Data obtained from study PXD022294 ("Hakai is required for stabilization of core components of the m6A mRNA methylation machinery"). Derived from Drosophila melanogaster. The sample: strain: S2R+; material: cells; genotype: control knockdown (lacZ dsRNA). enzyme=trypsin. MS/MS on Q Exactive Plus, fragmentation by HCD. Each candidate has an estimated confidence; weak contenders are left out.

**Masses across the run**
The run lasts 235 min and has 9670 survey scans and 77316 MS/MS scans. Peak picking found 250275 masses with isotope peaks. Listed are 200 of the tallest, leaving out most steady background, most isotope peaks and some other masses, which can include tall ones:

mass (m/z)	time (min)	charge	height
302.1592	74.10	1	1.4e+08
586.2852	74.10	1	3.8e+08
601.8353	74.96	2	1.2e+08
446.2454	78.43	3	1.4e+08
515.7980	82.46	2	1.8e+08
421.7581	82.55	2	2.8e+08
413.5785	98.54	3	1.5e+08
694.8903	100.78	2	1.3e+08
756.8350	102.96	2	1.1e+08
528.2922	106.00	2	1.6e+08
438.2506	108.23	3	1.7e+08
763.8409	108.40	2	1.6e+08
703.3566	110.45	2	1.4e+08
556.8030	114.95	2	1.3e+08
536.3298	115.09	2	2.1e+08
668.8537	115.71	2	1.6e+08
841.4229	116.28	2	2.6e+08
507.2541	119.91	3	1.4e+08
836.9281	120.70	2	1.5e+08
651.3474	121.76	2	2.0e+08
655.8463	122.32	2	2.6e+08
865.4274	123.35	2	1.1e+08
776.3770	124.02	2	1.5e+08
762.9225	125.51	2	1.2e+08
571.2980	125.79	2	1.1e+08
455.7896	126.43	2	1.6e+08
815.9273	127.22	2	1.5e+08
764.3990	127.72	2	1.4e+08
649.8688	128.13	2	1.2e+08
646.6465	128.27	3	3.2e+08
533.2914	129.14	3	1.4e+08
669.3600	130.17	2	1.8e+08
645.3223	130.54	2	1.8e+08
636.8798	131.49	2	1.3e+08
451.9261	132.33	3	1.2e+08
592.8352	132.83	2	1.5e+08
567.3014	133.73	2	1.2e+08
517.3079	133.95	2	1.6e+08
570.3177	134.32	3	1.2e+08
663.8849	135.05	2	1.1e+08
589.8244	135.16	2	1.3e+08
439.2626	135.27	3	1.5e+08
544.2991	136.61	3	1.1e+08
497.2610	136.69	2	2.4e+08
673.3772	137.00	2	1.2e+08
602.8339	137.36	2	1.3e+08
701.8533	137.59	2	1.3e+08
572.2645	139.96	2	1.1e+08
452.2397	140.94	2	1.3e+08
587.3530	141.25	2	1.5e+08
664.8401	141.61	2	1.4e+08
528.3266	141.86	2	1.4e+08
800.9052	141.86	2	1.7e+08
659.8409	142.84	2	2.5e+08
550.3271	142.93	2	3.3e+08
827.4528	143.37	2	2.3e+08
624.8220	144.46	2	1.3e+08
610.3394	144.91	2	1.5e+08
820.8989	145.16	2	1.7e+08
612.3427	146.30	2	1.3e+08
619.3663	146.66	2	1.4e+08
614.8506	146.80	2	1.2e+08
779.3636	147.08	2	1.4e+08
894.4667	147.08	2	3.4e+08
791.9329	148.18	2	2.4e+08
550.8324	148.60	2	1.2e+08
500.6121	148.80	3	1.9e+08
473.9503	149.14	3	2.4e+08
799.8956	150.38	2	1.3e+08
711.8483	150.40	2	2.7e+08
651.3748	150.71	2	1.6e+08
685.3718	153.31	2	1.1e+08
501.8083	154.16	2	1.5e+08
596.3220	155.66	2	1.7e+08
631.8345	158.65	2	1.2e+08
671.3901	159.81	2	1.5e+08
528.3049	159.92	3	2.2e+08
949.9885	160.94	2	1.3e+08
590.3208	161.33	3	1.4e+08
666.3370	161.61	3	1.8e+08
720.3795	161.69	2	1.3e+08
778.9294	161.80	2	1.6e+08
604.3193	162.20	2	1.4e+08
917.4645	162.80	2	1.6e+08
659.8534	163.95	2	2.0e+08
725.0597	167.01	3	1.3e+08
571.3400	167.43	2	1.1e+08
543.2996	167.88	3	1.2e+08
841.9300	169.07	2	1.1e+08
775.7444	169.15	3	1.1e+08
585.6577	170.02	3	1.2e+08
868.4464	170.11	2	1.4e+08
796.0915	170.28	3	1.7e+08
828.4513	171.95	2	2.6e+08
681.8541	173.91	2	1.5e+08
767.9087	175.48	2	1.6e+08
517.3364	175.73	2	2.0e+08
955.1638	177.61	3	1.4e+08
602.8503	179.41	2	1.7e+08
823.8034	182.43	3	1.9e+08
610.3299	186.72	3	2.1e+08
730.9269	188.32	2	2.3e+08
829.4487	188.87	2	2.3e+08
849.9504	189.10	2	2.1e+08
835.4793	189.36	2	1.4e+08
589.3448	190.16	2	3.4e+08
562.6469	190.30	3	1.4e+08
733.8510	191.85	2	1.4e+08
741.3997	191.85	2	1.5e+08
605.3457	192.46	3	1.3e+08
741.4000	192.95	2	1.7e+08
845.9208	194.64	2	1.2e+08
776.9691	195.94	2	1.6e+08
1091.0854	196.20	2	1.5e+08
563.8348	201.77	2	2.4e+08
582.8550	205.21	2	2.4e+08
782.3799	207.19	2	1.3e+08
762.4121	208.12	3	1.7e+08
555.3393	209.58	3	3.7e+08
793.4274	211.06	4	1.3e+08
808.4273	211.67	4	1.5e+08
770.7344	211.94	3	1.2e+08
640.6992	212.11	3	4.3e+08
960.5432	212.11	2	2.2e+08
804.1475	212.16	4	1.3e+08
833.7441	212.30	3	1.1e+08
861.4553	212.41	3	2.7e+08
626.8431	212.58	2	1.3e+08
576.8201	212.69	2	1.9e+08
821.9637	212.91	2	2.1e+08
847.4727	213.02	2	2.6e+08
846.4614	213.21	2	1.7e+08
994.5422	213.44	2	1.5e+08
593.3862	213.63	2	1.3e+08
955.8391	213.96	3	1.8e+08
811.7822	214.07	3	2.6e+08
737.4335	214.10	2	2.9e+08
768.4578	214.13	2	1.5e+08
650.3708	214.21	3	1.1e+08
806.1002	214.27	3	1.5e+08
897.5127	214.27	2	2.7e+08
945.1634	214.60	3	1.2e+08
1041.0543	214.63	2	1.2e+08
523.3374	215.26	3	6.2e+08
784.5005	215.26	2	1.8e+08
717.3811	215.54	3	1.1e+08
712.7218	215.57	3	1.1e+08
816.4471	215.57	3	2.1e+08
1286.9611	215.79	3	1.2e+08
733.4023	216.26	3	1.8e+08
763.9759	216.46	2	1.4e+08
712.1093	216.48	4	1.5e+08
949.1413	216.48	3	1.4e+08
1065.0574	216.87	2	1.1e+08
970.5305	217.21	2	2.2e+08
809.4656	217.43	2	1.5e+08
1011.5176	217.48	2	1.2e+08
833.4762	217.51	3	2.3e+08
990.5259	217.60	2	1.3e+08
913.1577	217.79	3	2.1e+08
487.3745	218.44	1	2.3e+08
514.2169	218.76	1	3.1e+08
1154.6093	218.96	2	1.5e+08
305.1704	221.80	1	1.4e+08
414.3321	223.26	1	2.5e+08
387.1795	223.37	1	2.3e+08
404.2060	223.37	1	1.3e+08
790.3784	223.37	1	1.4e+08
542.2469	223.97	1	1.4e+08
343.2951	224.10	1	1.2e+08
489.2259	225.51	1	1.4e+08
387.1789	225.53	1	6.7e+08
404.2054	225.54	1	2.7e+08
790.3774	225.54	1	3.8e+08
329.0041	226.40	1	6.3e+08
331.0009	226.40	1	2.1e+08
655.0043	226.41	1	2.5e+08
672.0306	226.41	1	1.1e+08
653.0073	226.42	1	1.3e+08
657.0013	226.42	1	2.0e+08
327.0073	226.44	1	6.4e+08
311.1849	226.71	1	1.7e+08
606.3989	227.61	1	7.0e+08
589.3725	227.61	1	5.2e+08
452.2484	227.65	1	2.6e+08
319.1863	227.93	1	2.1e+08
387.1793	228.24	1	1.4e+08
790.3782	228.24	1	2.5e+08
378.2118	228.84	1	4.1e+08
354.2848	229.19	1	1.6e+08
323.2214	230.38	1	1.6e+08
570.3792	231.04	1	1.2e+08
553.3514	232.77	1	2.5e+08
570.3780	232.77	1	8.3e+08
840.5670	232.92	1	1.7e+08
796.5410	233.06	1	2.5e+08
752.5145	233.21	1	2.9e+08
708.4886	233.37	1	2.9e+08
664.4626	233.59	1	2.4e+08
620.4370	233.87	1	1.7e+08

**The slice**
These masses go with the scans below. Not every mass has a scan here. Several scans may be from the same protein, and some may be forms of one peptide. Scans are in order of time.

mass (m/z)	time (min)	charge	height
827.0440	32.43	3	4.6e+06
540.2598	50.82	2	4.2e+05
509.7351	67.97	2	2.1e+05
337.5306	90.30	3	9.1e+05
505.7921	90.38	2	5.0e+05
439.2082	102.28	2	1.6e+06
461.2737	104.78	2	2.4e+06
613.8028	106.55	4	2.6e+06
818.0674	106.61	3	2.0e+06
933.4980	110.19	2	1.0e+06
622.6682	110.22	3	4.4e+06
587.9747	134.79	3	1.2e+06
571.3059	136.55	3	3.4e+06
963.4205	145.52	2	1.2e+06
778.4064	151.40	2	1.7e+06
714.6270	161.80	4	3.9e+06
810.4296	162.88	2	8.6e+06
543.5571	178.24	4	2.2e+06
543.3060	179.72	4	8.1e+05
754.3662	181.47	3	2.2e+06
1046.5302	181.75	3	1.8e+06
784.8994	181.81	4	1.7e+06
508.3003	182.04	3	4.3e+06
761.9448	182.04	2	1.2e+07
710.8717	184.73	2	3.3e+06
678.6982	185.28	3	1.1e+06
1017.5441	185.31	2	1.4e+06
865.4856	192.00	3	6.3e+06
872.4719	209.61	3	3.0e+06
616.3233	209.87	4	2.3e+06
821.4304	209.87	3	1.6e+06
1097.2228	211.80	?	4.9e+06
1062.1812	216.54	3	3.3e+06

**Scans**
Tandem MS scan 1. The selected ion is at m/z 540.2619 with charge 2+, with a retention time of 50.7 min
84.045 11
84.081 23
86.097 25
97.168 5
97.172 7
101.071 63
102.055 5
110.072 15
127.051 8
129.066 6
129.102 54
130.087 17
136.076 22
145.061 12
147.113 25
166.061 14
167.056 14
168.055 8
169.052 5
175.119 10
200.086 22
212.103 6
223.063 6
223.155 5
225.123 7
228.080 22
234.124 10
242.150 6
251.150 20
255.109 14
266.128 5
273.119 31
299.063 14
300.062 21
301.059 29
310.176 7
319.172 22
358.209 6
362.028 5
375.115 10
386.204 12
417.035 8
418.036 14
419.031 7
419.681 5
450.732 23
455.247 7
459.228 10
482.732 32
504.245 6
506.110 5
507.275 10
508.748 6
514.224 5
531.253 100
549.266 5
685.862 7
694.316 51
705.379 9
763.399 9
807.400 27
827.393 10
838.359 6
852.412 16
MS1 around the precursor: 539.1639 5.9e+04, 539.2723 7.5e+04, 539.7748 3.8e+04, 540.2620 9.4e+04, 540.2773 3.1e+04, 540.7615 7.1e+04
Assignments:
immonium Q-NH3: 84.045
immonium L/I: 86.097
immonium Q: 101.071
b2-H2O: 127.051
immonium Y: 136.076
b2: 145.061
y1: 175.119
b3-H2O: 255.109
y5^2+: 266.128
b3: 273.119
y3: 319.172
a4: 358.209
b4: 386.204
y8-H2O^2+: 459.228
y5-NH3: 514.224
y5: 531.253
b5: 549.266
y6: 694.316
y7: 807.400
Top candidate: GSQLYPDGSR, probability 0.99
Protein: Aldehyde oxidase 1 (AOX1, Q9VF53)

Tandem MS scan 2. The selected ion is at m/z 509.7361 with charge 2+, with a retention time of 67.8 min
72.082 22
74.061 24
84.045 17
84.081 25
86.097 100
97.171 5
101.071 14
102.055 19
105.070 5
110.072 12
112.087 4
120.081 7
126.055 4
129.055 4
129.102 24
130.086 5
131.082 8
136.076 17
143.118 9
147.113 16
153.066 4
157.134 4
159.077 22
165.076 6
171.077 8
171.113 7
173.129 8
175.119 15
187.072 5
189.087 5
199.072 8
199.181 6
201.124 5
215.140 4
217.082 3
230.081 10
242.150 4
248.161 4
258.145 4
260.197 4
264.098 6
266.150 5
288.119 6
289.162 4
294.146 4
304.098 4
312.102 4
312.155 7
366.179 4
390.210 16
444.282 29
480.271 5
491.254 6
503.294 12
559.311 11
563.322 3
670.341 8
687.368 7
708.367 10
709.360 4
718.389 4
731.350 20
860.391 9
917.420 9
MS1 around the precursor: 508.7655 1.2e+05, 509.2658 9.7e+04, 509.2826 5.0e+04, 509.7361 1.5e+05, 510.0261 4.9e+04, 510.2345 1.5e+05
Assignments:
a1: 74.061
immonium E-H2O: 84.045
immonium L/I: 86.097
immonium E: 102.055
immonium R-NH3: 112.087
a2: 131.082
b2: 159.077
y1: 175.119
b3: 288.119
y2: 289.162
y5^2+: 366.179
y3: 390.210
y4: 503.294
y5: 731.350
y6: 860.391
y7: 917.420
Top candidate: TGEC[Nethylmaleimide]LTNR, probability 0.99
Protein: Aldehyde oxidase 1 (AOX1, Q9VF53)

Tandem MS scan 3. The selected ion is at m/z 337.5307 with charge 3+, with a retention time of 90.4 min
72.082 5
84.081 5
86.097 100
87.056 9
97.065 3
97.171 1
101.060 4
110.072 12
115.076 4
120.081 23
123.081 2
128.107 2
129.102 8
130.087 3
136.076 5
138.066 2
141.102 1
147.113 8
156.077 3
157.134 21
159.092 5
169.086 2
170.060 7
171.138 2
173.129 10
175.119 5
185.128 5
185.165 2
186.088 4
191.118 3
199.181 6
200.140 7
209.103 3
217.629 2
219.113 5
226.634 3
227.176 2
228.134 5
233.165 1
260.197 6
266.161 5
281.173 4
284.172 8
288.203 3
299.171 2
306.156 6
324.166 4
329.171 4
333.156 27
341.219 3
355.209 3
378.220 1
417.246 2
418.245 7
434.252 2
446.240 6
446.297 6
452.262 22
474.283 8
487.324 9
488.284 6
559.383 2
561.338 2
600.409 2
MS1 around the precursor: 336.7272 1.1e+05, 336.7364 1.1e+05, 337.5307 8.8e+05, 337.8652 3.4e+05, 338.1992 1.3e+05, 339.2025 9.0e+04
Assignments:
immonium K-NH3: 84.081
immonium L/I: 86.097
immonium N: 87.056
immonium H: 110.072
immonium F: 120.081
y1-H2O: 129.102
y1-NH3: 130.087
y1: 147.113
int AN: 186.088
a2: 191.118
int LL-CO: 199.181
int NL-CO: 200.140
int AH: 209.103
b2: 219.113
y4^2+: 226.634
int LL: 227.176
int NL: 228.134
y2-H2O: 266.161
y2: 284.172
int ANL: 299.171
int PAH: 306.156
b3: 333.156
int NLL: 341.219
y3: 355.209
a4: 418.245
y4-H2O: 434.252
b4: 446.240
y4: 452.262
Top candidate: FANLLPAHK, probability 0.99
Protein: Aldehyde oxidase 1 (AOX1, Q9VF53)

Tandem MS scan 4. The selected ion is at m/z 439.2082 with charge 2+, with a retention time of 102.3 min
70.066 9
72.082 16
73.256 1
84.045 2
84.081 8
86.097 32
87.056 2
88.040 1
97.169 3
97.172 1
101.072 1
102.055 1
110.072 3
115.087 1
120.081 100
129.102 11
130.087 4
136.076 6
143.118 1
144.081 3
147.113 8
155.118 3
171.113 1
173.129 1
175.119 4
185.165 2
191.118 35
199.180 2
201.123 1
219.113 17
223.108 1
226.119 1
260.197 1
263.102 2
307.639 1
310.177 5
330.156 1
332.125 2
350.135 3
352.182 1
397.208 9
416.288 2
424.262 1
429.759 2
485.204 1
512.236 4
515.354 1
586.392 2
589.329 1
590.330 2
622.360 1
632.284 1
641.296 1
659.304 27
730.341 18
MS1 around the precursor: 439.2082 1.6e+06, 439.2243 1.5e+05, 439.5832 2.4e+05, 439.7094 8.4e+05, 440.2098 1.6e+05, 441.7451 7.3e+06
Assignments:
immonium K-NH3: 84.081
immonium D: 88.040
immonium F: 120.081
y1-H2O: 129.102
y1-NH3: 130.087
immonium Y: 136.076
y1: 147.113
a2: 191.118
b2: 219.113
int FD: 263.102
y2: 310.177
y5^2+: 330.156
int FDS-H2O: 332.125
int FDS: 350.135
y3: 397.208
y4: 512.236
y5-H2O: 641.296
y5: 659.304
y6: 730.341
Top candidate: FAFDSYK, probability 0.99
Protein: Aldehyde oxidase 1 (AOX1, Q9VF53)

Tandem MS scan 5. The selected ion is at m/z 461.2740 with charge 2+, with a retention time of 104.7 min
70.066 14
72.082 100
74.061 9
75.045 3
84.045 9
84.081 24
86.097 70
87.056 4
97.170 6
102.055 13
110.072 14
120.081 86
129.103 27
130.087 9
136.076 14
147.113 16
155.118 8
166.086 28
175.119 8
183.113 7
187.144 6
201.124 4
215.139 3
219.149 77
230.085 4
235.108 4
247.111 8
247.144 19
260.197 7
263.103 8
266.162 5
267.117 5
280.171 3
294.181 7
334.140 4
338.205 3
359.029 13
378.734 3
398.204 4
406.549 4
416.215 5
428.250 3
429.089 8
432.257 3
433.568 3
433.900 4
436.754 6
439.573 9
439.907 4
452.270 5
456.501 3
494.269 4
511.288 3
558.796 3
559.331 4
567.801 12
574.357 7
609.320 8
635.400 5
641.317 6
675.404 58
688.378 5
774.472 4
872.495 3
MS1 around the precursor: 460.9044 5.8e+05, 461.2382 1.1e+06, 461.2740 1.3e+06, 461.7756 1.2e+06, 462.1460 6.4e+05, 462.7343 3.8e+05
Assignments:
immonium V: 72.082
immonium T: 74.061
immonium K-NH3: 84.081
immonium L/I: 86.097
immonium F: 120.081
y1-H2O: 129.103
y1-NH3: 130.087
y1: 147.113
int VT-H2O: 183.113
int VT: 201.124
a2: 219.149
b2: 247.144
y2: 260.197
y7^2+: 338.205
y8-H2O^2+: 378.734
p-H2O^2+: 452.270
y6: 574.357
y7: 675.404
y8: 774.472
Top candidate: FVTGGSLLK, probability 0.99
Protein: Aldehyde oxidase 1 (AOX1, Q9VF53)

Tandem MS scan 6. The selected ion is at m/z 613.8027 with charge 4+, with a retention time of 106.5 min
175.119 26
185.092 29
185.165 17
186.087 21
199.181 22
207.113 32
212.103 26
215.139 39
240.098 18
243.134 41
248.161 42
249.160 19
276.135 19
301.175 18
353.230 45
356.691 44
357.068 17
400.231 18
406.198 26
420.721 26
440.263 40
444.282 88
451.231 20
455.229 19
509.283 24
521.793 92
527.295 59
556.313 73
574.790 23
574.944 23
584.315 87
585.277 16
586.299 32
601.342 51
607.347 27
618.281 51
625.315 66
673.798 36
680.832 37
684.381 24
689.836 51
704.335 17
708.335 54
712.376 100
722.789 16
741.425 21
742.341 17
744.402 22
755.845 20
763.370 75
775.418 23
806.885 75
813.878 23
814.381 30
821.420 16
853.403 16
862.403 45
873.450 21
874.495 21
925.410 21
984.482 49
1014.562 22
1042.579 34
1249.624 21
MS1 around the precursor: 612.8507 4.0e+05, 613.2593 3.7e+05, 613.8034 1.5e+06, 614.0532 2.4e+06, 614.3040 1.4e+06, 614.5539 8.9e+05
Assignments:
int GQ: 186.087
y2: 248.161
int FQ: 276.135
b3: 353.230
b7^2+: 356.691
b8^2+: 420.721
b4: 440.263
y4: 444.282
b9-H2O^2+: 455.229
b5-H2O: 509.283
b5: 527.295
y9^2+: 574.790
b6: 584.315
y5: 607.347
y10^2+: 625.315
y11-H2O^2+: 680.832
a7: 684.381
y11^2+: 689.836
b7: 712.376
y6: 744.402
y12^2+: 763.370
y13^2+: 806.885
y14-NH3^2+: 862.403
y7: 873.450
y8-NH3: 984.482
y10: 1249.624
Top candidate: RPVSSGQQSFETFQEHYPVTK, probability 0.99
Protein: Aldehyde oxidase 1 (AOX1, Q9VF53)

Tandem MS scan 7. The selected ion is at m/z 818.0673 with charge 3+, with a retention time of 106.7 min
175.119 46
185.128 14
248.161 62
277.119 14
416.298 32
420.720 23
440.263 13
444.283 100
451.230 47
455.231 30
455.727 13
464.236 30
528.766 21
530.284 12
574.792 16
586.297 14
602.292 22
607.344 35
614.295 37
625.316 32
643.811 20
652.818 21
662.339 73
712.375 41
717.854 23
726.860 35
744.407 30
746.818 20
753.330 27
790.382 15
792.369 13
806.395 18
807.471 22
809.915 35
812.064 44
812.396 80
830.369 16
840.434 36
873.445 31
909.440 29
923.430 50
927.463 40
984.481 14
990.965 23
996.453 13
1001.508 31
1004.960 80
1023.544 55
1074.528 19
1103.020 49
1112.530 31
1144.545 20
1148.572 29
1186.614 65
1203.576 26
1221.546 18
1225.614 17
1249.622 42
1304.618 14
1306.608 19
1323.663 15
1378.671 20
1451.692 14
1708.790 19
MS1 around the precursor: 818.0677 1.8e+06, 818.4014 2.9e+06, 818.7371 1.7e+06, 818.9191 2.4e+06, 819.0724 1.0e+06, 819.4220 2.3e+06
Same neutral mass as scan 6, in a different charge state and at about the same time. The peaks in common include that scan's y2, y4, y5, y6, y7, y9^2+, y10 and y10^2+.
Assignments:
y2: 248.161
int FE: 277.119
b8^2+: 420.720
b4: 440.263
y4: 444.283
b9-H2O^2+: 455.231
b9-NH3^2+: 455.727
b9^2+: 464.236
b10-H2O^2+: 528.766
y9^2+: 574.792
b11^2+: 602.292
y5: 607.344
y10^2+: 625.316
b12-H2O^2+: 643.811
b12^2+: 652.818
b7: 712.375
y6: 744.407
b14^2+: 790.382
p-H2O^3+: 812.064
p-NH3^3+: 812.396
b8: 840.434
y7: 873.445
b16^2+: 923.430
b9: 927.463
y8-NH3: 984.481
b17-NH3^2+: 996.453
y8: 1001.508
b17^2+: 1004.960
b10: 1074.528
b19^2+: 1103.020
b20-H2O^2+: 1144.545
y9: 1148.572
b11: 1203.576
y10: 1249.622
b12: 1304.618
y11: 1378.671
b13: 1451.692
b15: 1708.790
Top candidate: RPVSSGQQSFETFQEHYPVTK, probability 0.99
Protein: Aldehyde oxidase 1 (AOX1, Q9VF53)
Likely co-fragmented peptide: ALEHYTDLYDIKR (2+), giving y1 175.119, b2 185.128, y3 416.298, b4 451.230, b5 614.295, y6 807.471, b7 830.369, y8 1023.544, y9 1186.614, b10 1221.546, y10 1323.663

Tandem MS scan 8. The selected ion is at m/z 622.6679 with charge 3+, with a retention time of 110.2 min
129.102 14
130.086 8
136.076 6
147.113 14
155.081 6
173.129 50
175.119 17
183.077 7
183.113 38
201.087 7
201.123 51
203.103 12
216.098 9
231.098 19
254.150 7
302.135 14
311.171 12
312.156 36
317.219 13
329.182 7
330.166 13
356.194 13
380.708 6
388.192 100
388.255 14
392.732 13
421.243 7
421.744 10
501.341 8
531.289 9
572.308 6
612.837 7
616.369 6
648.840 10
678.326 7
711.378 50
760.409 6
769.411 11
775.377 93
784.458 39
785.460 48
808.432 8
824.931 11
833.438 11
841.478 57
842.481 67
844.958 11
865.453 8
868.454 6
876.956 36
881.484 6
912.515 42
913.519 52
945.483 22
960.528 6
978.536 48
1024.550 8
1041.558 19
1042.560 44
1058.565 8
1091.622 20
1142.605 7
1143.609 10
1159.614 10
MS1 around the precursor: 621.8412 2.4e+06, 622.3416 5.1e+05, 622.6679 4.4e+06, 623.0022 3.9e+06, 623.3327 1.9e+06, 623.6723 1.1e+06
Assignments:
a2: 173.129
y1: 175.119
b2-H2O: 183.113
b2: 201.123
int SQ: 216.098
b3-H2O: 311.171
b3-NH3: 312.156
b3: 329.182
y6-CH4SO^2+: 356.194
y6^2+: 388.192
y4: 531.289
y11^2+: 648.840
y5: 678.326
y6-CH4SO: 711.378
y14-H2O^2+: 760.409
y14^2+: 769.411
y6: 775.377
b8: 808.432
y15-NH3^2+: 824.931
y15^2+: 833.438
y16-CH4SO^2+: 844.958
y16^2+: 876.956
y8-CH4SO: 881.484
y8: 945.483
b10-H2O: 960.528
b10: 978.536
y9: 1058.565
b11: 1091.622
y10: 1159.614
Top candidate: ISQVAAHTLGIPM[Oxidation]EQVR, probability 0.99
Protein: Aldehyde oxidase 1 (AOX1, Q9VF53)

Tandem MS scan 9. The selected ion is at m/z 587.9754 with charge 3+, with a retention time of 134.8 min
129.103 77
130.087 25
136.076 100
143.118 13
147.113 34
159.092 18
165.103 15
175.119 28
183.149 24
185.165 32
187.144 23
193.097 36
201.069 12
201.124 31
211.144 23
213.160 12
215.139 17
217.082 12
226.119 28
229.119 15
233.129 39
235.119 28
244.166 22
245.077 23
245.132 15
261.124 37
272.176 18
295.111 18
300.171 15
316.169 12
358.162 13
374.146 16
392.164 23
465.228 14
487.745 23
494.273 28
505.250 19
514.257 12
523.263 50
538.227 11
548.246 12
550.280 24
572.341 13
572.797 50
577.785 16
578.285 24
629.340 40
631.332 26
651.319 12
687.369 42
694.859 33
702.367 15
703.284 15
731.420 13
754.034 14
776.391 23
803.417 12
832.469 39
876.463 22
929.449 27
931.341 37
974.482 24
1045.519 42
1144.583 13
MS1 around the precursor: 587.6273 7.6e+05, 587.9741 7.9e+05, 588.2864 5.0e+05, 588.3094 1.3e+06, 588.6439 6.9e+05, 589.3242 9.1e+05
Assignments:
immonium Y: 136.076
y1: 175.119
a2: 183.149
b2: 211.144
y5^2+: 316.169
int PYM: 392.164
y9^2+: 487.745
y4: 494.273
b4: 505.250
y10-H2O^2+: 514.257
y10^2+: 523.263
y15^3+: 550.280
y11^2+: 572.797
y12^2+: 629.340
y5: 631.332
y13^2+: 694.859
y6: 702.367
y14^2+: 776.391
y7: 803.417
y9: 974.482
y10: 1045.519
y11: 1144.583
Top candidate: LPYMLVAGNTAHGVYR, probability 0.99
Protein: Aldehyde oxidase 1 (AOX1, Q9VF53)

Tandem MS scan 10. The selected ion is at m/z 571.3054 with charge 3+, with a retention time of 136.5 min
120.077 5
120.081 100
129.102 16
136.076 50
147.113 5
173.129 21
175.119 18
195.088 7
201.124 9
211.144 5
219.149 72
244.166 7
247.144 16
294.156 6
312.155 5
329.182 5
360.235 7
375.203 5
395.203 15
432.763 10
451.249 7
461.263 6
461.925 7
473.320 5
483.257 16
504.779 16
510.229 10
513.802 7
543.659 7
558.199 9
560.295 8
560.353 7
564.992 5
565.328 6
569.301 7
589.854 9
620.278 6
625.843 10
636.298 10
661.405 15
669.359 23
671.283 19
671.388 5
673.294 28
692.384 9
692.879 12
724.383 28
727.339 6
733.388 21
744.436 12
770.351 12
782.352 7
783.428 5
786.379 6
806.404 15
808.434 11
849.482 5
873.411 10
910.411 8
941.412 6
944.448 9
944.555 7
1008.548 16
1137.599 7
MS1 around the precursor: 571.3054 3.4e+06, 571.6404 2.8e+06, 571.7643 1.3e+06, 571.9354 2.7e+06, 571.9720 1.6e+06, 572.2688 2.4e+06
Assignments:
immonium F: 120.081
int SL-CO: 173.129
y1: 175.119
int SL: 201.124
a2: 219.149
b2: 247.144
int QSL: 329.182
y3: 360.235
b3: 375.203
y8^2+: 461.263
y4: 473.320
y9^2+: 504.779
y10-H2O^2+: 560.295
y5: 560.353
y10^2+: 569.301
y11^2+: 625.843
y6: 661.405
y12^2+: 669.359
y13-H2O^2+: 724.383
y13^2+: 733.388
y7-CH4SO: 744.436
y7: 808.434
y9-CH4SO: 944.555
y9: 1008.548
y10: 1137.599
Top candidate: FVQSLESIM[Oxidation]TSLGKR, probability 0.99
Protein: Aldehyde oxidase 1 (AOX1, Q9VF53)
Likely co-fragmented peptide: HSM[Oxidation]EGLVASLYDYGR (3+), giving y3 395.203, y4 510.229, b5 558.199, b6 671.283, y5 673.294, b7 770.351, y6 786.379, y7 873.411, y8 944.448

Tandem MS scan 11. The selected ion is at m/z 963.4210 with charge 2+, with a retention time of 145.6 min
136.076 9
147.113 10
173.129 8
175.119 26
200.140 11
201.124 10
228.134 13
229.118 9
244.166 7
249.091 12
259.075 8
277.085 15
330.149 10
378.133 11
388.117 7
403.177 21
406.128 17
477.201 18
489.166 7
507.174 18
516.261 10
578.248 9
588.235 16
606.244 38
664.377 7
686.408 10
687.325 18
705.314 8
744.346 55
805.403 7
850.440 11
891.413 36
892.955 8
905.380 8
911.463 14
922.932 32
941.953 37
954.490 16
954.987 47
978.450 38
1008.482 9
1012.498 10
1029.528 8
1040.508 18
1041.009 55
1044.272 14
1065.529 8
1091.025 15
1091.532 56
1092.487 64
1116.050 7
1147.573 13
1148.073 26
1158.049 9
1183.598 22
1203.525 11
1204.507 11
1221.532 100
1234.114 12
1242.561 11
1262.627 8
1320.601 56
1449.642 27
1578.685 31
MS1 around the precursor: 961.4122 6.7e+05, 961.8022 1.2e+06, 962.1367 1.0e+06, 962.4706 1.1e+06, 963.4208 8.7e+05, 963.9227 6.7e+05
Assignments:
a2: 173.129
y1: 175.119
int NI-CO: 200.140
b2: 201.124
int NI: 228.134
int EV: 229.118
int TM[Oxidation]: 249.091
int M[Oxidation]E-H2O: 259.075
int M[Oxidation]E: 277.085
b3-H2O: 330.149
int TM[Oxidation]E: 378.133
int M[Oxidation]EE-H2O: 388.117
y2: 403.177
int M[Oxidation]EE: 406.128
b4: 477.201
int TM[Oxidation]EE: 507.174
y3: 516.261
a5: 578.248
b5-H2O: 588.235
b5: 606.244
y5: 687.325
b6: 705.314
y6: 744.346
y7: 891.413
y15-NH3^2+: 905.380
y8: 978.450
y9: 1092.487
y10-H2O: 1203.525
y10-NH3: 1204.507
y10: 1221.532
y11: 1320.601
y12: 1449.642
y13: 1578.685
Top candidate: VTM[Oxidation]EEVENSFGGNIC[Nethylmaleimide]R, probability 0.99
Protein: Aldehyde oxidase 1 (AOX1, Q9VF53)

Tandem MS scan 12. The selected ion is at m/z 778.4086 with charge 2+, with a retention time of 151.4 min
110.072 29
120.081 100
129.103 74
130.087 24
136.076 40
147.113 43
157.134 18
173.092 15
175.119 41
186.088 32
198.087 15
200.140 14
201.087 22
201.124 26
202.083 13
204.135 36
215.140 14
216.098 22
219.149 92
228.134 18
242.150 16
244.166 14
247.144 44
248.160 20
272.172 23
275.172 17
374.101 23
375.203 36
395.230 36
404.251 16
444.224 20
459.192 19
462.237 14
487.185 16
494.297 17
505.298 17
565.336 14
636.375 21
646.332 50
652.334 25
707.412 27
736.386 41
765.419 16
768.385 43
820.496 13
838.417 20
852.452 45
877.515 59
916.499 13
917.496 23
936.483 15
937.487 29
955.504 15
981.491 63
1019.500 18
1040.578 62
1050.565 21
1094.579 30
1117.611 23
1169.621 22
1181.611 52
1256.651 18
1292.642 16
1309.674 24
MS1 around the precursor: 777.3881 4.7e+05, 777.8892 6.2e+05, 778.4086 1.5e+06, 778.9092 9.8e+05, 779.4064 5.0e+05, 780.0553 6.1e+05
Compared with scan 10, this peptide measures about 156.09 Da lighter. The peaks in common include scan 10's b2 and b3. Moved by the same mass: scan 10's y5 to 404.251 (y4 here), y7 to 652.334 (y6 here), y9 to 852.452 (y8 here), y10 to 981.491 (y9 here).
Assignments:
immonium F: 120.081
y1-H2O: 129.103
y1-NH3: 130.087
y1: 147.113
int QS-H2O: 198.087
int VQ-CO: 200.140
int SL: 201.124
y2: 204.135
int QS: 216.098
a2: 219.149
int VQ: 228.134
b2: 247.144
b3: 375.203
y4: 404.251
b4-H2O: 444.224
b4: 462.237
y5: 505.298
y12-H2O^2+: 646.332
y6: 652.334
y7: 765.419
y8: 852.452
y9-CH4SO: 917.496
y9: 981.491
y10: 1094.579
y11-CH4SO: 1117.611
y11: 1181.611
y12-NH3: 1292.642
y12: 1309.674
Top candidate: FVQSLESIM[Oxidation]TSLGK, probability 0.99
Protein: Aldehyde oxidase 1 (AOX1, Q9VF53)

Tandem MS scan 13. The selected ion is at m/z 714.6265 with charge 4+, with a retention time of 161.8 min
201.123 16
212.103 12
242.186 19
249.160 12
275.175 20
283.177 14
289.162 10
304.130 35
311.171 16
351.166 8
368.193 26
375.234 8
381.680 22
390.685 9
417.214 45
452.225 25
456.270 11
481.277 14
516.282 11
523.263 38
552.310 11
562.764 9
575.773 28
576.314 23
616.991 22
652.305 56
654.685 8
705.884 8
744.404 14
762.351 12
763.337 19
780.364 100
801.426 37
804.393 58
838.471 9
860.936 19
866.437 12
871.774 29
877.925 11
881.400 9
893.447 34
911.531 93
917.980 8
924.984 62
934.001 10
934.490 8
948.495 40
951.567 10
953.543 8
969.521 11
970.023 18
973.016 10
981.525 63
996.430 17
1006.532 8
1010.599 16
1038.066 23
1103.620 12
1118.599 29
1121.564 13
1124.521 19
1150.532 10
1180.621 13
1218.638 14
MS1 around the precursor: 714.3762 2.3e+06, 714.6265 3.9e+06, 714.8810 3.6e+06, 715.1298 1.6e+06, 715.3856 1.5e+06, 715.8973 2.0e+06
Assignments:
b2: 242.186
y2: 289.162
y6-H2O^2+: 381.680
y6^2+: 390.685
y3: 452.225
y4: 523.263
b15^3+: 616.991
y5: 652.305
b16^3+: 654.685
y6-H2O: 762.351
y6-NH3: 763.337
y6: 780.364
y21^3+: 871.774
y7: 893.447
b15^2+: 924.984
b8: 951.567
b16-NH3^2+: 973.016
b16^2+: 981.525
y8: 1006.532
b17^2+: 1038.066
y9: 1121.564
Top candidate: LKPVREEVKPENWQDLIQEAYNR selected as M+1, probability 0.90
Protein: Aldehyde oxidase 1 (AOX1, Q9VF53)

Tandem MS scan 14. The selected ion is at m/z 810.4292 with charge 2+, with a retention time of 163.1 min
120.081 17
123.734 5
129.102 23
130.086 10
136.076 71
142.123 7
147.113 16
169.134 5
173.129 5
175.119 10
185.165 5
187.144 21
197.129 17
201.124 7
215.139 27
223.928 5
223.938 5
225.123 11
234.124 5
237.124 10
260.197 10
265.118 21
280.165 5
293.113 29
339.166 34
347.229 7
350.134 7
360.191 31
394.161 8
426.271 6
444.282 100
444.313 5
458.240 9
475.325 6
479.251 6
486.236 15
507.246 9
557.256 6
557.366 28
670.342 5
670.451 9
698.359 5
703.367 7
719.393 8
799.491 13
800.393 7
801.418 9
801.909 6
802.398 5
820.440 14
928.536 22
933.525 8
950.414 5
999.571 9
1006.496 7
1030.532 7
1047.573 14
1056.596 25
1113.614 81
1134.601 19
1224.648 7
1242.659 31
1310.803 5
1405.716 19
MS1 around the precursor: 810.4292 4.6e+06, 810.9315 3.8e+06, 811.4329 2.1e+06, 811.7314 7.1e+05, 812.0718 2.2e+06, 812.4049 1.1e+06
Assignments:
y1-H2O: 129.102
y1-NH3: 130.086
immonium Y: 136.076
y1: 147.113
int SL-CO: 173.129
a2: 187.144
b2-H2O: 197.129
int SL: 201.124
b2: 215.139
int TY-CO: 237.124
y2: 260.197
int TY: 265.118
int YE: 293.113
y3: 347.229
int YEG: 350.134
b3-H2O: 360.191
int TYE: 394.161
y4-H2O: 426.271
y4: 444.282
a4: 479.251
b4: 507.246
y5: 557.366
y6: 670.451
y13^2+: 703.367
y7: 799.491
p-H2O^2+: 801.418
y8: 928.536
b9: 950.414
y9: 999.571
y10: 1056.596
y11: 1113.614
y12-H2O: 1224.648
y12: 1242.659
y13: 1405.716
Top candidate: LTYEGGAEEILPSLK, probability 0.99
Protein: Aldehyde oxidase 1 (AOX1, Q9VF53)

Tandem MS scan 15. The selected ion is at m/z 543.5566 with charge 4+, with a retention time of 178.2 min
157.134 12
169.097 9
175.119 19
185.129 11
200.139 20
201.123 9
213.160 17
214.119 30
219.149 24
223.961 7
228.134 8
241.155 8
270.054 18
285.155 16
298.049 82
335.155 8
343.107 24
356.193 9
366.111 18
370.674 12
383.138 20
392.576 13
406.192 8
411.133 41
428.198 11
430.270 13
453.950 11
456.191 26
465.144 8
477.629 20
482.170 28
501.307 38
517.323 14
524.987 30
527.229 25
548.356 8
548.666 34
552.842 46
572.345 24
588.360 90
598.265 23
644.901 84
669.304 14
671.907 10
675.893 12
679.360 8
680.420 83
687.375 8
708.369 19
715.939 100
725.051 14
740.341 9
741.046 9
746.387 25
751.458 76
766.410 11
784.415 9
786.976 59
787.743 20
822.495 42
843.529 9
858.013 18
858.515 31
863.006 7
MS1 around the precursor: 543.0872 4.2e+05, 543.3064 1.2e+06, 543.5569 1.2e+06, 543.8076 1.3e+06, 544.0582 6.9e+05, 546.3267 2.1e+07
Assignments:
int LA-CO: 157.134
y1: 175.119
int LA: 185.129
int NL-CO: 200.139
int AAA: 214.119
int NL: 228.134
int AAAA: 285.155
b2: 343.107
y10^3+: 392.576
a3: 428.198
y11^3+: 430.270
y12^3+: 453.950
b3: 456.191
y13^3+: 477.629
y14^3+: 501.307
y8^2+: 517.323
y15^3+: 524.987
b4: 527.229
y16^3+: 548.666
y9^2+: 552.842
y17^3+: 572.345
y10^2+: 588.360
b5: 598.265
y11^2+: 644.901
b6: 669.304
y12-NH3^2+: 671.907
y12^2+: 680.420
y13^2+: 715.939
b7: 740.341
y14^2+: 751.458
y15^2+: 786.976
y16^2+: 822.495
y17^2+: 858.013
y17^2+ M+1: 858.515
Top candidate: C[Nethylmaleimide]NLAAAAAALAAHKLNRPIR selected as M+1, probability 0.99
Protein: Aldehyde oxidase 1 (AOX1, Q9VF53)

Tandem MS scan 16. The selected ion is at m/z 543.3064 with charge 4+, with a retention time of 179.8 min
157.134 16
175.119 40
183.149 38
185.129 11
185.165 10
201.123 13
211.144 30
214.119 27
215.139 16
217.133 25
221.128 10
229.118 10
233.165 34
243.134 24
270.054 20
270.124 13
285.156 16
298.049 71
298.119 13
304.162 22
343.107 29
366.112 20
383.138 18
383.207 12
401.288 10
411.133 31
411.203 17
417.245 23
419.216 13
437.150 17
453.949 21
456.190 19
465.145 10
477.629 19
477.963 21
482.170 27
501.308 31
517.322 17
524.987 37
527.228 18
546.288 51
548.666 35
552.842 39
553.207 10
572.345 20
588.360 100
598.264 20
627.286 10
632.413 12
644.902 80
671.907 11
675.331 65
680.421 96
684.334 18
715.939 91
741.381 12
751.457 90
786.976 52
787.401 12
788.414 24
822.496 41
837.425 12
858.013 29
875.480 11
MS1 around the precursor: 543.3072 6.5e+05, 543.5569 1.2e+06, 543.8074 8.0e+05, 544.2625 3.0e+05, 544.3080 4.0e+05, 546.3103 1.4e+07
Assignments:
int LA-CO: 157.134
y1: 175.119
int PI-CO: 183.149
int LA: 185.129
int PI: 211.144
int AAA: 214.119
int AAAA: 285.156
b2: 343.107
y12^3+: 453.949
b3: 456.190
y13^3+: 477.629
y13^3+ M+1: 477.963
y14^3+: 501.308
y8^2+: 517.322
y15^3+: 524.987
b4: 527.228
y16^3+: 548.666
y9^2+: 552.842
y17^3+: 572.345
y10^2+: 588.360
b5: 598.264
y11^2+: 644.902
y12-NH3^2+: 671.907
y12^2+: 680.421
y13^2+: 715.939
y14^2+: 751.457
y15^2+: 786.976
y16^2+: 822.496
y17^2+: 858.013
Top candidate: C[Nethylmaleimide]NLAAAAAALAAHKLNRPIR, probability 0.99
Protein: Aldehyde oxidase 1 (AOX1, Q9VF53)

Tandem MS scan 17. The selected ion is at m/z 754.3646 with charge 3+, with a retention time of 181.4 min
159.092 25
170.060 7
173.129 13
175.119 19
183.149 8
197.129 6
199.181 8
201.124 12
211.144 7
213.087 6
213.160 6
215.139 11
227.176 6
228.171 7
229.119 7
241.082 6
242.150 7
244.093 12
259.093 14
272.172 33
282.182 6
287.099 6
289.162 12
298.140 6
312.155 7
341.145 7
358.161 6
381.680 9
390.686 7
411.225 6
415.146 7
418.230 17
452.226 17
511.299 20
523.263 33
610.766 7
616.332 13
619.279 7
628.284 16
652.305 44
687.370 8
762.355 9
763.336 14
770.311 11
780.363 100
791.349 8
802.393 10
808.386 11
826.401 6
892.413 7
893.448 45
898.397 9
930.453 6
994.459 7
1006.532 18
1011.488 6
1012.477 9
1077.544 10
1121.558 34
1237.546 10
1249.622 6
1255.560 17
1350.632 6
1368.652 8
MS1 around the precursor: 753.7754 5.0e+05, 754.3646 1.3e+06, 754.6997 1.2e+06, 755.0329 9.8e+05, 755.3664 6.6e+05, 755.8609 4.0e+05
Assignments:
immonium W: 159.092
y1: 175.119
int LI-CO: 199.181
int EV-CO: 201.124
int LI: 227.176
int VK: 228.171
int EV: 229.119
b2-H2O: 241.082
int IQ: 242.150
int EN: 244.093
b2: 259.093
y2: 289.162
int PEN: 341.145
b3: 358.161
y6-H2O^2+: 381.680
y6^2+: 390.686
y3: 452.226
y4: 523.263
b10-H2O^2+: 619.279
b10^2+: 628.284
y5: 652.305
y6-H2O: 762.355
y6-NH3: 763.336
int PENWQD: 770.311
y6: 780.363
b7-H2O: 808.386
b7: 826.401
y7: 893.448
b8-H2O: 994.459
y8: 1006.532
b8: 1012.477
y9: 1121.558
b10-H2O: 1237.546
y10: 1249.622
b10: 1255.560
b11-H2O: 1350.632
b11: 1368.652
Top candidate: EEVKPENWQDLIQEAYNR, probability 0.99
Protein: Aldehyde oxidase 1 (AOX1, Q9VF53)

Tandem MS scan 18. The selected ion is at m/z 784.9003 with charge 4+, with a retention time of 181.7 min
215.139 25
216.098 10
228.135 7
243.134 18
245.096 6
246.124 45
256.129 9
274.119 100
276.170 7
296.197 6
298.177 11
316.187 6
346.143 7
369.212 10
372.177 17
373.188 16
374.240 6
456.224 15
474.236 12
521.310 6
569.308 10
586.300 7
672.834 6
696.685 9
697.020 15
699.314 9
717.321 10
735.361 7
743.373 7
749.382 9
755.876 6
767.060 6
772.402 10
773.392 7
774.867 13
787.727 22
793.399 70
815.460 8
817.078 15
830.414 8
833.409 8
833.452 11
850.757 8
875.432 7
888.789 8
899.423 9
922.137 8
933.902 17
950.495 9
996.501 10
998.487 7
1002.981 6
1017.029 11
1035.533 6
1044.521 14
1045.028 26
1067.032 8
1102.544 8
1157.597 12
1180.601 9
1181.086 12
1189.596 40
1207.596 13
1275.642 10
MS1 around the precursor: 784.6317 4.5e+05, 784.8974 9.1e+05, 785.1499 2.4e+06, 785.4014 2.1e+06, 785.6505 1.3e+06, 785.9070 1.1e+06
Assignments:
int TL: 215.139
int SQ: 216.098
y2-H2O: 228.135
int PM[Oxidation]: 245.096
a2: 246.124
b2: 274.119
int FK: 276.170
int TLT-H2O: 298.177
int TLT: 316.187
int PM[Oxidation]T: 346.143
b3: 373.188
y3: 374.240
b4-H2O: 456.224
b4: 474.236
y4: 521.310
b5-H2O: 569.308
y12^2+: 672.834
y21^3+: 793.399
y22^3+: 817.078
y7: 833.452
y23^3+: 850.757
y25^3+: 922.137
y18^2+: 1017.029
y21-CH4SO^2+: 1157.597
y21-H2O^2+: 1180.601
y21-NH3^2+: 1181.086
y21^2+: 1189.596
y11: 1207.596
y23^2+: 1275.642
Top candidate: SWVTLTAPM[Oxidation]TPEHLVLHSGTEPSQFKLN, probability 0.90
Protein: Aldehyde oxidase 1 (AOX1, Q9VF53)

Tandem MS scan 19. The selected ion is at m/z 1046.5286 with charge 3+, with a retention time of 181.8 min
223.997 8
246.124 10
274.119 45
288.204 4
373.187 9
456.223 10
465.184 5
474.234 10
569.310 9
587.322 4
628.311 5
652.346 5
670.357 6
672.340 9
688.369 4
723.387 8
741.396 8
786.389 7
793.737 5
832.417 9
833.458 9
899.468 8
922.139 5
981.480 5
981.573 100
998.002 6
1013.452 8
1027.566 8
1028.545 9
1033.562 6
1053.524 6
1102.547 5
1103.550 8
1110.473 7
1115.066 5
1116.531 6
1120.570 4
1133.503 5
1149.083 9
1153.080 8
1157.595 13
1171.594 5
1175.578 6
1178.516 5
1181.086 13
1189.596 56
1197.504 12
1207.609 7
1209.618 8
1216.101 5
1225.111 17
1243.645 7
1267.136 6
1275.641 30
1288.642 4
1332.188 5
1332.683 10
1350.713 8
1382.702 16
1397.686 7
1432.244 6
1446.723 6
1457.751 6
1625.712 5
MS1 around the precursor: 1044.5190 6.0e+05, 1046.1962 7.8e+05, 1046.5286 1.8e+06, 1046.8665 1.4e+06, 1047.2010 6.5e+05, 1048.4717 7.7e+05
Assignments:
a2: 246.124
b2: 274.119
b3: 373.187
b4-H2O: 456.223
b4: 474.234
b5-H2O: 569.310
b5: 587.322
b6-H2O: 670.357
b6: 688.369
b7-H2O: 741.396
y7: 833.458
y25^3+: 922.139
y10-H2O: 1102.547
y10-NH3: 1103.550
y10: 1120.570
y21-CH4SO^2+: 1157.595
y21-NH3^2+: 1181.086
y21^2+: 1189.596
y11: 1207.609
y22-H2O^2+: 1216.101
y22^2+: 1225.111
y23-CH4SO^2+: 1243.645
y23-NH3^2+: 1267.136
y23^2+: 1275.641
y24^2+: 1332.188
y24^2+ M+1: 1332.683
y25-CH4SO^2+: 1350.713
y25^2+: 1382.702
y26^2+: 1432.244
y13: 1457.751
Top candidate: SWVTLTAPM[Oxidation]TPEHLVLHSGTEPSQFKLN selected as M+1, probability 0.85
Protein: Aldehyde oxidase 1 (AOX1, Q9VF53)

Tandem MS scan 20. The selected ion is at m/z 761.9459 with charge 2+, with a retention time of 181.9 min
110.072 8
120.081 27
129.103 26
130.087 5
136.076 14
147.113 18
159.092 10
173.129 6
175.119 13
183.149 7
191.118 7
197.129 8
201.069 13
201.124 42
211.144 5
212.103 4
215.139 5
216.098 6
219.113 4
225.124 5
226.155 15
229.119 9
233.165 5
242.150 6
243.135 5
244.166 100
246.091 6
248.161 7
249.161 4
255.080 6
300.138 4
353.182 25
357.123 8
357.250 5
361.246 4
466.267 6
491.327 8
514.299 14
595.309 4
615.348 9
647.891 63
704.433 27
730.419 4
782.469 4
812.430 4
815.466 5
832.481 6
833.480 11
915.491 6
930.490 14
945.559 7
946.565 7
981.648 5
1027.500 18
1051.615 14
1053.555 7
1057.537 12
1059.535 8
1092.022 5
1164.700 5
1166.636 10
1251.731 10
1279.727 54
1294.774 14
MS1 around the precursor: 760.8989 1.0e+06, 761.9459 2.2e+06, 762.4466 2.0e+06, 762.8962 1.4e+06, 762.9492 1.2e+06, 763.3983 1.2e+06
Assignments:
y1-H2O: 129.103
y1-NH3: 130.087
y1: 147.113
int IP-CO: 183.149
a2: 201.124
int IP: 211.144
int IE-CO: 215.139
int IE-H2O: 225.124
y2-H2O: 226.155
b2: 229.119
int IE: 243.135
y2: 244.166
y3: 357.250
y8^2+: 491.327
y11^2+: 647.891
y12^2+: 704.433
y8: 981.648
b9: 1053.555
b10: 1166.636
a11: 1251.731
b11: 1279.727
y11: 1294.774
Top candidate: DIPTDLRIELLPK, probability 0.99
Protein: Aldehyde oxidase 1 (AOX1, Q9VF53)

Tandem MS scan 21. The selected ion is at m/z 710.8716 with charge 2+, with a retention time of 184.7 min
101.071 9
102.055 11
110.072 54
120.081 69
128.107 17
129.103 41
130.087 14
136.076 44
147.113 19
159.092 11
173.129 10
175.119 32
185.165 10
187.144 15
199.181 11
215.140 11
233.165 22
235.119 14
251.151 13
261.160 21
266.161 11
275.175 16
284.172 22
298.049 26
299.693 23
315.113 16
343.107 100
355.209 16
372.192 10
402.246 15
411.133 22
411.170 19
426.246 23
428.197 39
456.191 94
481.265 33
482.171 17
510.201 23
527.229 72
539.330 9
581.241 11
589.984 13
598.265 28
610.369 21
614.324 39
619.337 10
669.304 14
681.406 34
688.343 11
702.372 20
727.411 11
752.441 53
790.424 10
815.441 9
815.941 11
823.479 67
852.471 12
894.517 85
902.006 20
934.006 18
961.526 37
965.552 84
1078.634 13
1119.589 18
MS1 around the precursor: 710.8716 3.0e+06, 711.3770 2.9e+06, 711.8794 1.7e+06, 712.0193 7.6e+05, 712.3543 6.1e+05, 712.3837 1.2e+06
Relative to scan 16, this peptide measures about 749.47 Da lighter. Recurring here: scan 16's b2, b3, b4 and b5.
Assignments:
immonium H: 110.072
y1-H2O: 129.103
y1-NH3: 130.087
y1: 147.113
y2-H2O: 266.161
y2: 284.172
a2: 315.113
b2: 343.107
y3: 355.209
y4: 426.246
a3: 428.197
b3: 456.191
b4-NH3: 510.201
b4: 527.229
y5: 539.330
b5-NH3: 581.241
b5: 598.265
y6: 610.369
b6: 669.304
y7: 681.406
y8: 752.441
y9: 823.479
y10: 894.517
y11: 965.552
y12: 1078.634
Top candidate: C[Nethylmaleimide]NLAAAAAALAAHK, probability 0.99
Protein: Aldehyde oxidase 1 (AOX1, Q9VF53)

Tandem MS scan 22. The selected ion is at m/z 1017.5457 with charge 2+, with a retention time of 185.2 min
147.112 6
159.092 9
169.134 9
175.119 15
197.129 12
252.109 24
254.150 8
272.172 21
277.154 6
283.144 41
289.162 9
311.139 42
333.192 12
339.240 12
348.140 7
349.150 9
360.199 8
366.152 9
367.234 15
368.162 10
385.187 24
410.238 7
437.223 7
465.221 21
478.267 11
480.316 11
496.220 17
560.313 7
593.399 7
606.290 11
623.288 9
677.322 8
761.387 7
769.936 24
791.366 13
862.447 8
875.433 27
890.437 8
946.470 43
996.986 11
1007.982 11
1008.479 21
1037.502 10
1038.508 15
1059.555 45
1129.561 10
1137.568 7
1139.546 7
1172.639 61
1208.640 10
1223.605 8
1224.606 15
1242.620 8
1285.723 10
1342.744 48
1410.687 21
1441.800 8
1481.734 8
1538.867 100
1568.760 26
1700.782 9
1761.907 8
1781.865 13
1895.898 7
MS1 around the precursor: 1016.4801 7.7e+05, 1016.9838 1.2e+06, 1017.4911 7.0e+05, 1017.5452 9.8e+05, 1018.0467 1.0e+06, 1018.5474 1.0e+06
Assignments:
int PV-CO: 169.134
y1: 175.119
int PV: 197.129
int PVG: 254.150
a2: 283.144
y2: 289.162
b2: 311.139
int YGQ: 349.150
y3: 360.199
int PVGI: 367.234
b3: 368.162
y9-NH3^2+: 465.221
int PVGII: 480.316
b4: 496.220
y5: 560.313
int PVGIIL: 593.399
y7: 761.387
y15^2+: 769.936
b8: 862.447
y8: 875.433
y9: 946.470
y10: 1059.555
y11: 1172.639
y12: 1285.723
y13: 1342.744
y14: 1441.800
y15: 1538.867
Top candidate: FYGQPVGIILANSNSLANR, probability 0.99
Protein: Aldehyde oxidase 1 (AOX1, Q9VF53)
Likely co-fragmented peptide: HNNVSAWSVFVNASGEWK (2+), giving y1 147.112, b2 252.109, y2 333.192, b3 366.152, y5 606.290, b6 623.288, y6 677.322, y7 791.366, y8 890.437, y9 1037.502, y11 1223.605

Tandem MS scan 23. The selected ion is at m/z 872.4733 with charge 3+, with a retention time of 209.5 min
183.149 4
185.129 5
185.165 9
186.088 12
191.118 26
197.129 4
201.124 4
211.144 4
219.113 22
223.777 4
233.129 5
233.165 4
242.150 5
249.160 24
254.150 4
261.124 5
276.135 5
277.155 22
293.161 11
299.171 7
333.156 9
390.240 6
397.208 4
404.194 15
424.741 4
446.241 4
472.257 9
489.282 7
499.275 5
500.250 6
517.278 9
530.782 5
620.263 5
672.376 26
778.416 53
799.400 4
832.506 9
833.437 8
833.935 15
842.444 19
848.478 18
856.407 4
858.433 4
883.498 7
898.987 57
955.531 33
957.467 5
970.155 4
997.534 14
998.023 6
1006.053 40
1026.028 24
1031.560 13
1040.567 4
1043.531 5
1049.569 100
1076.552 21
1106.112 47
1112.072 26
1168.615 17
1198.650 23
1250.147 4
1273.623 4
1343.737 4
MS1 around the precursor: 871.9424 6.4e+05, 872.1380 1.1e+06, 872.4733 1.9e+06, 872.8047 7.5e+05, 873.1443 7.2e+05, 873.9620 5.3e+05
Assignments:
int LP-CO: 183.149
int GQ: 186.088
a2: 191.118
int PV: 197.129
int LS: 201.124
int LP: 211.144
b2: 219.113
int QL: 242.150
b3: 276.135
int GQL: 299.171
int FGQ: 333.156
int LPDA: 397.208
b4: 404.194
y7^2+: 424.741
int FGQL: 446.241
a5: 489.282
b5-NH3: 500.250
b5: 517.278
y9^2+: 530.782
y12^2+: 672.376
y14^2+: 778.416
y15-H2O^2+: 833.437
y15-NH3^2+: 833.935
y15^2+: 842.444
y7: 848.478
y16^2+: 898.987
y17^2+: 955.531
y18-NH3^2+: 997.534
y18^2+: 1006.053
y19-H2O^2+: 1040.567
y9-NH3: 1043.531
y19^2+: 1049.569
y20^2+: 1106.112
y22^2+: 1198.650
y12: 1343.737
Top candidate: AFGQLSTLLQPDAVLPDASPVYRR selected as M+1, probability 0.99
Protein: Aldehyde oxidase 1 (AOX1, Q9VF53)

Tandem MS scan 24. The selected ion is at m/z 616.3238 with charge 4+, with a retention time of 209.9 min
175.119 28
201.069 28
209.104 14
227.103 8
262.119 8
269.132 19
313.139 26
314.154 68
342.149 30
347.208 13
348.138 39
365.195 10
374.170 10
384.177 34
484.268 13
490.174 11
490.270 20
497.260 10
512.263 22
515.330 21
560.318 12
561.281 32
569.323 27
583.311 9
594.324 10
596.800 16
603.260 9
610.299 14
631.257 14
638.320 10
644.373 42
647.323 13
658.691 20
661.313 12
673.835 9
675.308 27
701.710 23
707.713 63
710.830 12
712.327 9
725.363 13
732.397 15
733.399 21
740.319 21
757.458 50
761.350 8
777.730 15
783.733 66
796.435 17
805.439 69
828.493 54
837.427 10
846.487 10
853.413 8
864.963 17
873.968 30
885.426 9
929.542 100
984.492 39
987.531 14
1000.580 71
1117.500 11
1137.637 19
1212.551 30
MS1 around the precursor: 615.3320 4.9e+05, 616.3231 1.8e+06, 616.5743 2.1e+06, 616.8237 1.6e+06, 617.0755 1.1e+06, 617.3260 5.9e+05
Assignments:
y1: 175.119
int HA: 209.104
int PE: 227.103
int FGG: 262.119
a2: 314.154
b2: 342.149
int GGIH: 365.195
int PEF: 374.170
int C[Nethylmaleimide]FGG: 490.174
y4: 515.330
y10-H2O^2+: 560.318
y10^2+: 569.323
b5: 603.260
int PEFVH: 610.299
y5: 644.373
y18^3+: 658.691
y19^3+: 707.713
y6: 757.458
y20^3+: 783.733
y14-H2O^2+: 796.435
y14^2+: 805.439
y7: 828.493
y15-H2O^2+: 864.963
y15^2+: 873.968
y8: 929.542
y18^2+: 987.531
y9: 1000.580
y10: 1137.637
Top candidate: IC[Nethylmaleimide]FGGIHPEFVHATAIENLIR, probability 0.99
Protein: Aldehyde oxidase 1 (AOX1, Q9VF53)

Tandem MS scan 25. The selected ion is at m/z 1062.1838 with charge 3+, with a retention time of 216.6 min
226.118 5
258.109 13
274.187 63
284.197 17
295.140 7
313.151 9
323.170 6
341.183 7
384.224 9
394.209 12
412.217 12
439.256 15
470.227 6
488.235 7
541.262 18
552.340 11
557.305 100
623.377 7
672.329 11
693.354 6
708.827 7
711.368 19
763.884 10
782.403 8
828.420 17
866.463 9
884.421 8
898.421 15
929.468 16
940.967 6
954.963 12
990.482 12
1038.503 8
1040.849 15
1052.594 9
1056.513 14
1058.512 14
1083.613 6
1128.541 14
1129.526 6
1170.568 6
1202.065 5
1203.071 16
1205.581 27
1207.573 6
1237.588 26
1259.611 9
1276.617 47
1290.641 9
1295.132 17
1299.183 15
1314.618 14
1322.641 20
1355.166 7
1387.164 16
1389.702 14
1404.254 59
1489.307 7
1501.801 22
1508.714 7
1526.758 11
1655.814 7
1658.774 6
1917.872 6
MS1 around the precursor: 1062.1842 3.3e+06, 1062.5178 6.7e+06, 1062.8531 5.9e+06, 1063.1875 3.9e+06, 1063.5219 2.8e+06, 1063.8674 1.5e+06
Assignments:
b3: 226.118
y2: 274.187
b4-H2O: 295.140
b4: 313.151
int PGSV: 341.183
a5: 384.224
b5-H2O: 394.209
b5: 412.217
int PGSVE: 470.227
b6: 541.262
y5: 557.305
y6: 672.329
b8-H2O: 693.354
b8: 711.368
y14^2+: 763.884
b9: 782.403
y8: 828.420
b17^2+: 898.421
y9: 929.468
b18^2+: 954.963
b19^2+: 990.482
y29^3+: 1038.503
p-CH4SO^3+: 1040.849
p-NH3^3+: 1056.513
y10: 1058.512
b21^2+: 1128.541
y21^2+: 1202.065
y11: 1205.581
b23^2+: 1207.573
y22^2+: 1237.588
y12: 1276.617
y24-CH4SO^2+: 1290.641
b25^2+: 1314.618
y24^2+: 1322.641
y25-CH4SO^2+: 1355.166
y25^2+: 1387.164
y13: 1389.702
y28^2+: 1508.714
y14: 1526.758
y15: 1655.814
b16: 1658.774
Top candidate: APGSVEGIAM[Oxidation]MENIIEHIAFETGVDPADVR, probability 0.60 / APGSVEGIAMM[Oxidation]ENIIEHIAFETGVDPADVR, probability 0.40
Protein: Aldehyde oxidase 1 (AOX1, Q9VF53)

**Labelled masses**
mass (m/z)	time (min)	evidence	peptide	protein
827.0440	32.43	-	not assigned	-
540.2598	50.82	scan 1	GSQLYPDGSR	AOX1
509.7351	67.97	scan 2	TGEC[Nethylmaleimide]LTNR	AOX1
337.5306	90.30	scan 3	FANLLPAHK	AOX1
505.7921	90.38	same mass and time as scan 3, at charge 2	FANLLPAHK	AOX1
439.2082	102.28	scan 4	FAFDSYK	AOX1
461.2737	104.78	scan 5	FVTGGSLLK	AOX1
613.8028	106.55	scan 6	RPVSSGQQSFETFQEHYPVTK	AOX1
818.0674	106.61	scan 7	RPVSSGQQSFETFQEHYPVTK	AOX1
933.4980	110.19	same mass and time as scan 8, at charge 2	ISQVAAHTLGIPM[Oxidation]EQVR	AOX1
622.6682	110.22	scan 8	ISQVAAHTLGIPM[Oxidation]EQVR	AOX1
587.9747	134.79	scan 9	LPYMLVAGNTAHGVYR	AOX1
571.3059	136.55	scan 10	FVQSLESIM[Oxidation]TSLGKR	AOX1
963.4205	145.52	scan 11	VTM[Oxidation]EEVENSFGGNIC[Nethylmaleimide]R	AOX1
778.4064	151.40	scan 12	FVQSLESIM[Oxidation]TSLGK	AOX1
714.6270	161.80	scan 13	LKPVREEVKPENWQDLIQEAYNR selected as M+1	AOX1
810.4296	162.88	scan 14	LTYEGGAEEILPSLK	AOX1
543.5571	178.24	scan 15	C[Nethylmaleimide]NLAAAAAALAAHKLNRPIR selected as M+1	AOX1
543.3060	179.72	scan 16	C[Nethylmaleimide]NLAAAAAALAAHKLNRPIR	AOX1
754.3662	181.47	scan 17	EEVKPENWQDLIQEAYNR	AOX1
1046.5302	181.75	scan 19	SWVTLTAPM[Oxidation]TPEHLVLHSGTEPSQFKLN selected as M+1	AOX1
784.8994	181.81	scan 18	SWVTLTAPM[Oxidation]TPEHLVLHSGTEPSQFKLN	AOX1
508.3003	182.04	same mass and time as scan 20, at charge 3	DIPTDLRIELLPK	AOX1
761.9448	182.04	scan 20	DIPTDLRIELLPK	AOX1
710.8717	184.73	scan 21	C[Nethylmaleimide]NLAAAAAALAAHK	AOX1
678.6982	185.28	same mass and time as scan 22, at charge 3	FYGQPVGIILANSNSLANR	AOX1
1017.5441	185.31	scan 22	FYGQPVGIILANSNSLANR	AOX1
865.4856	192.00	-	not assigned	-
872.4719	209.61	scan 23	AFGQLSTLLQPDAVLPDASPVYRR selected as M+1	AOX1
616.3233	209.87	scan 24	IC[Nethylmaleimide]FGGIHPEFVHATAIENLIR	AOX1
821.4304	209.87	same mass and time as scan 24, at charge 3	IC[Nethylmaleimide]FGGIHPEFVHATAIENLIR	AOX1
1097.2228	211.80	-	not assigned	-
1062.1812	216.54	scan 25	APGSVEGIAM[Oxidation]MENIIEHIAFETGVDPADVR (site uncertain)	AOX1

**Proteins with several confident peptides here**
- Scans 1, 2, 3, 4, 5, 6, 7, 8, 9, 10, 11, 12, 13, 14, 15, 16, 17, 18, 19, 20, 21, 22, 23, 24 and 25: 22 peptides of Aldehyde oxidase 1 (AOX1, Q9VF53). These scans cover residues 134-149, 204-213, 235-250, 395-401, 432-452, 465-488, 514-543, 638-656, 663-677, 787-821, 894-932, 1012-1028, 1067-1089, 1172-1179, 1190-1202 and 1246-1273 of its 1273 residues.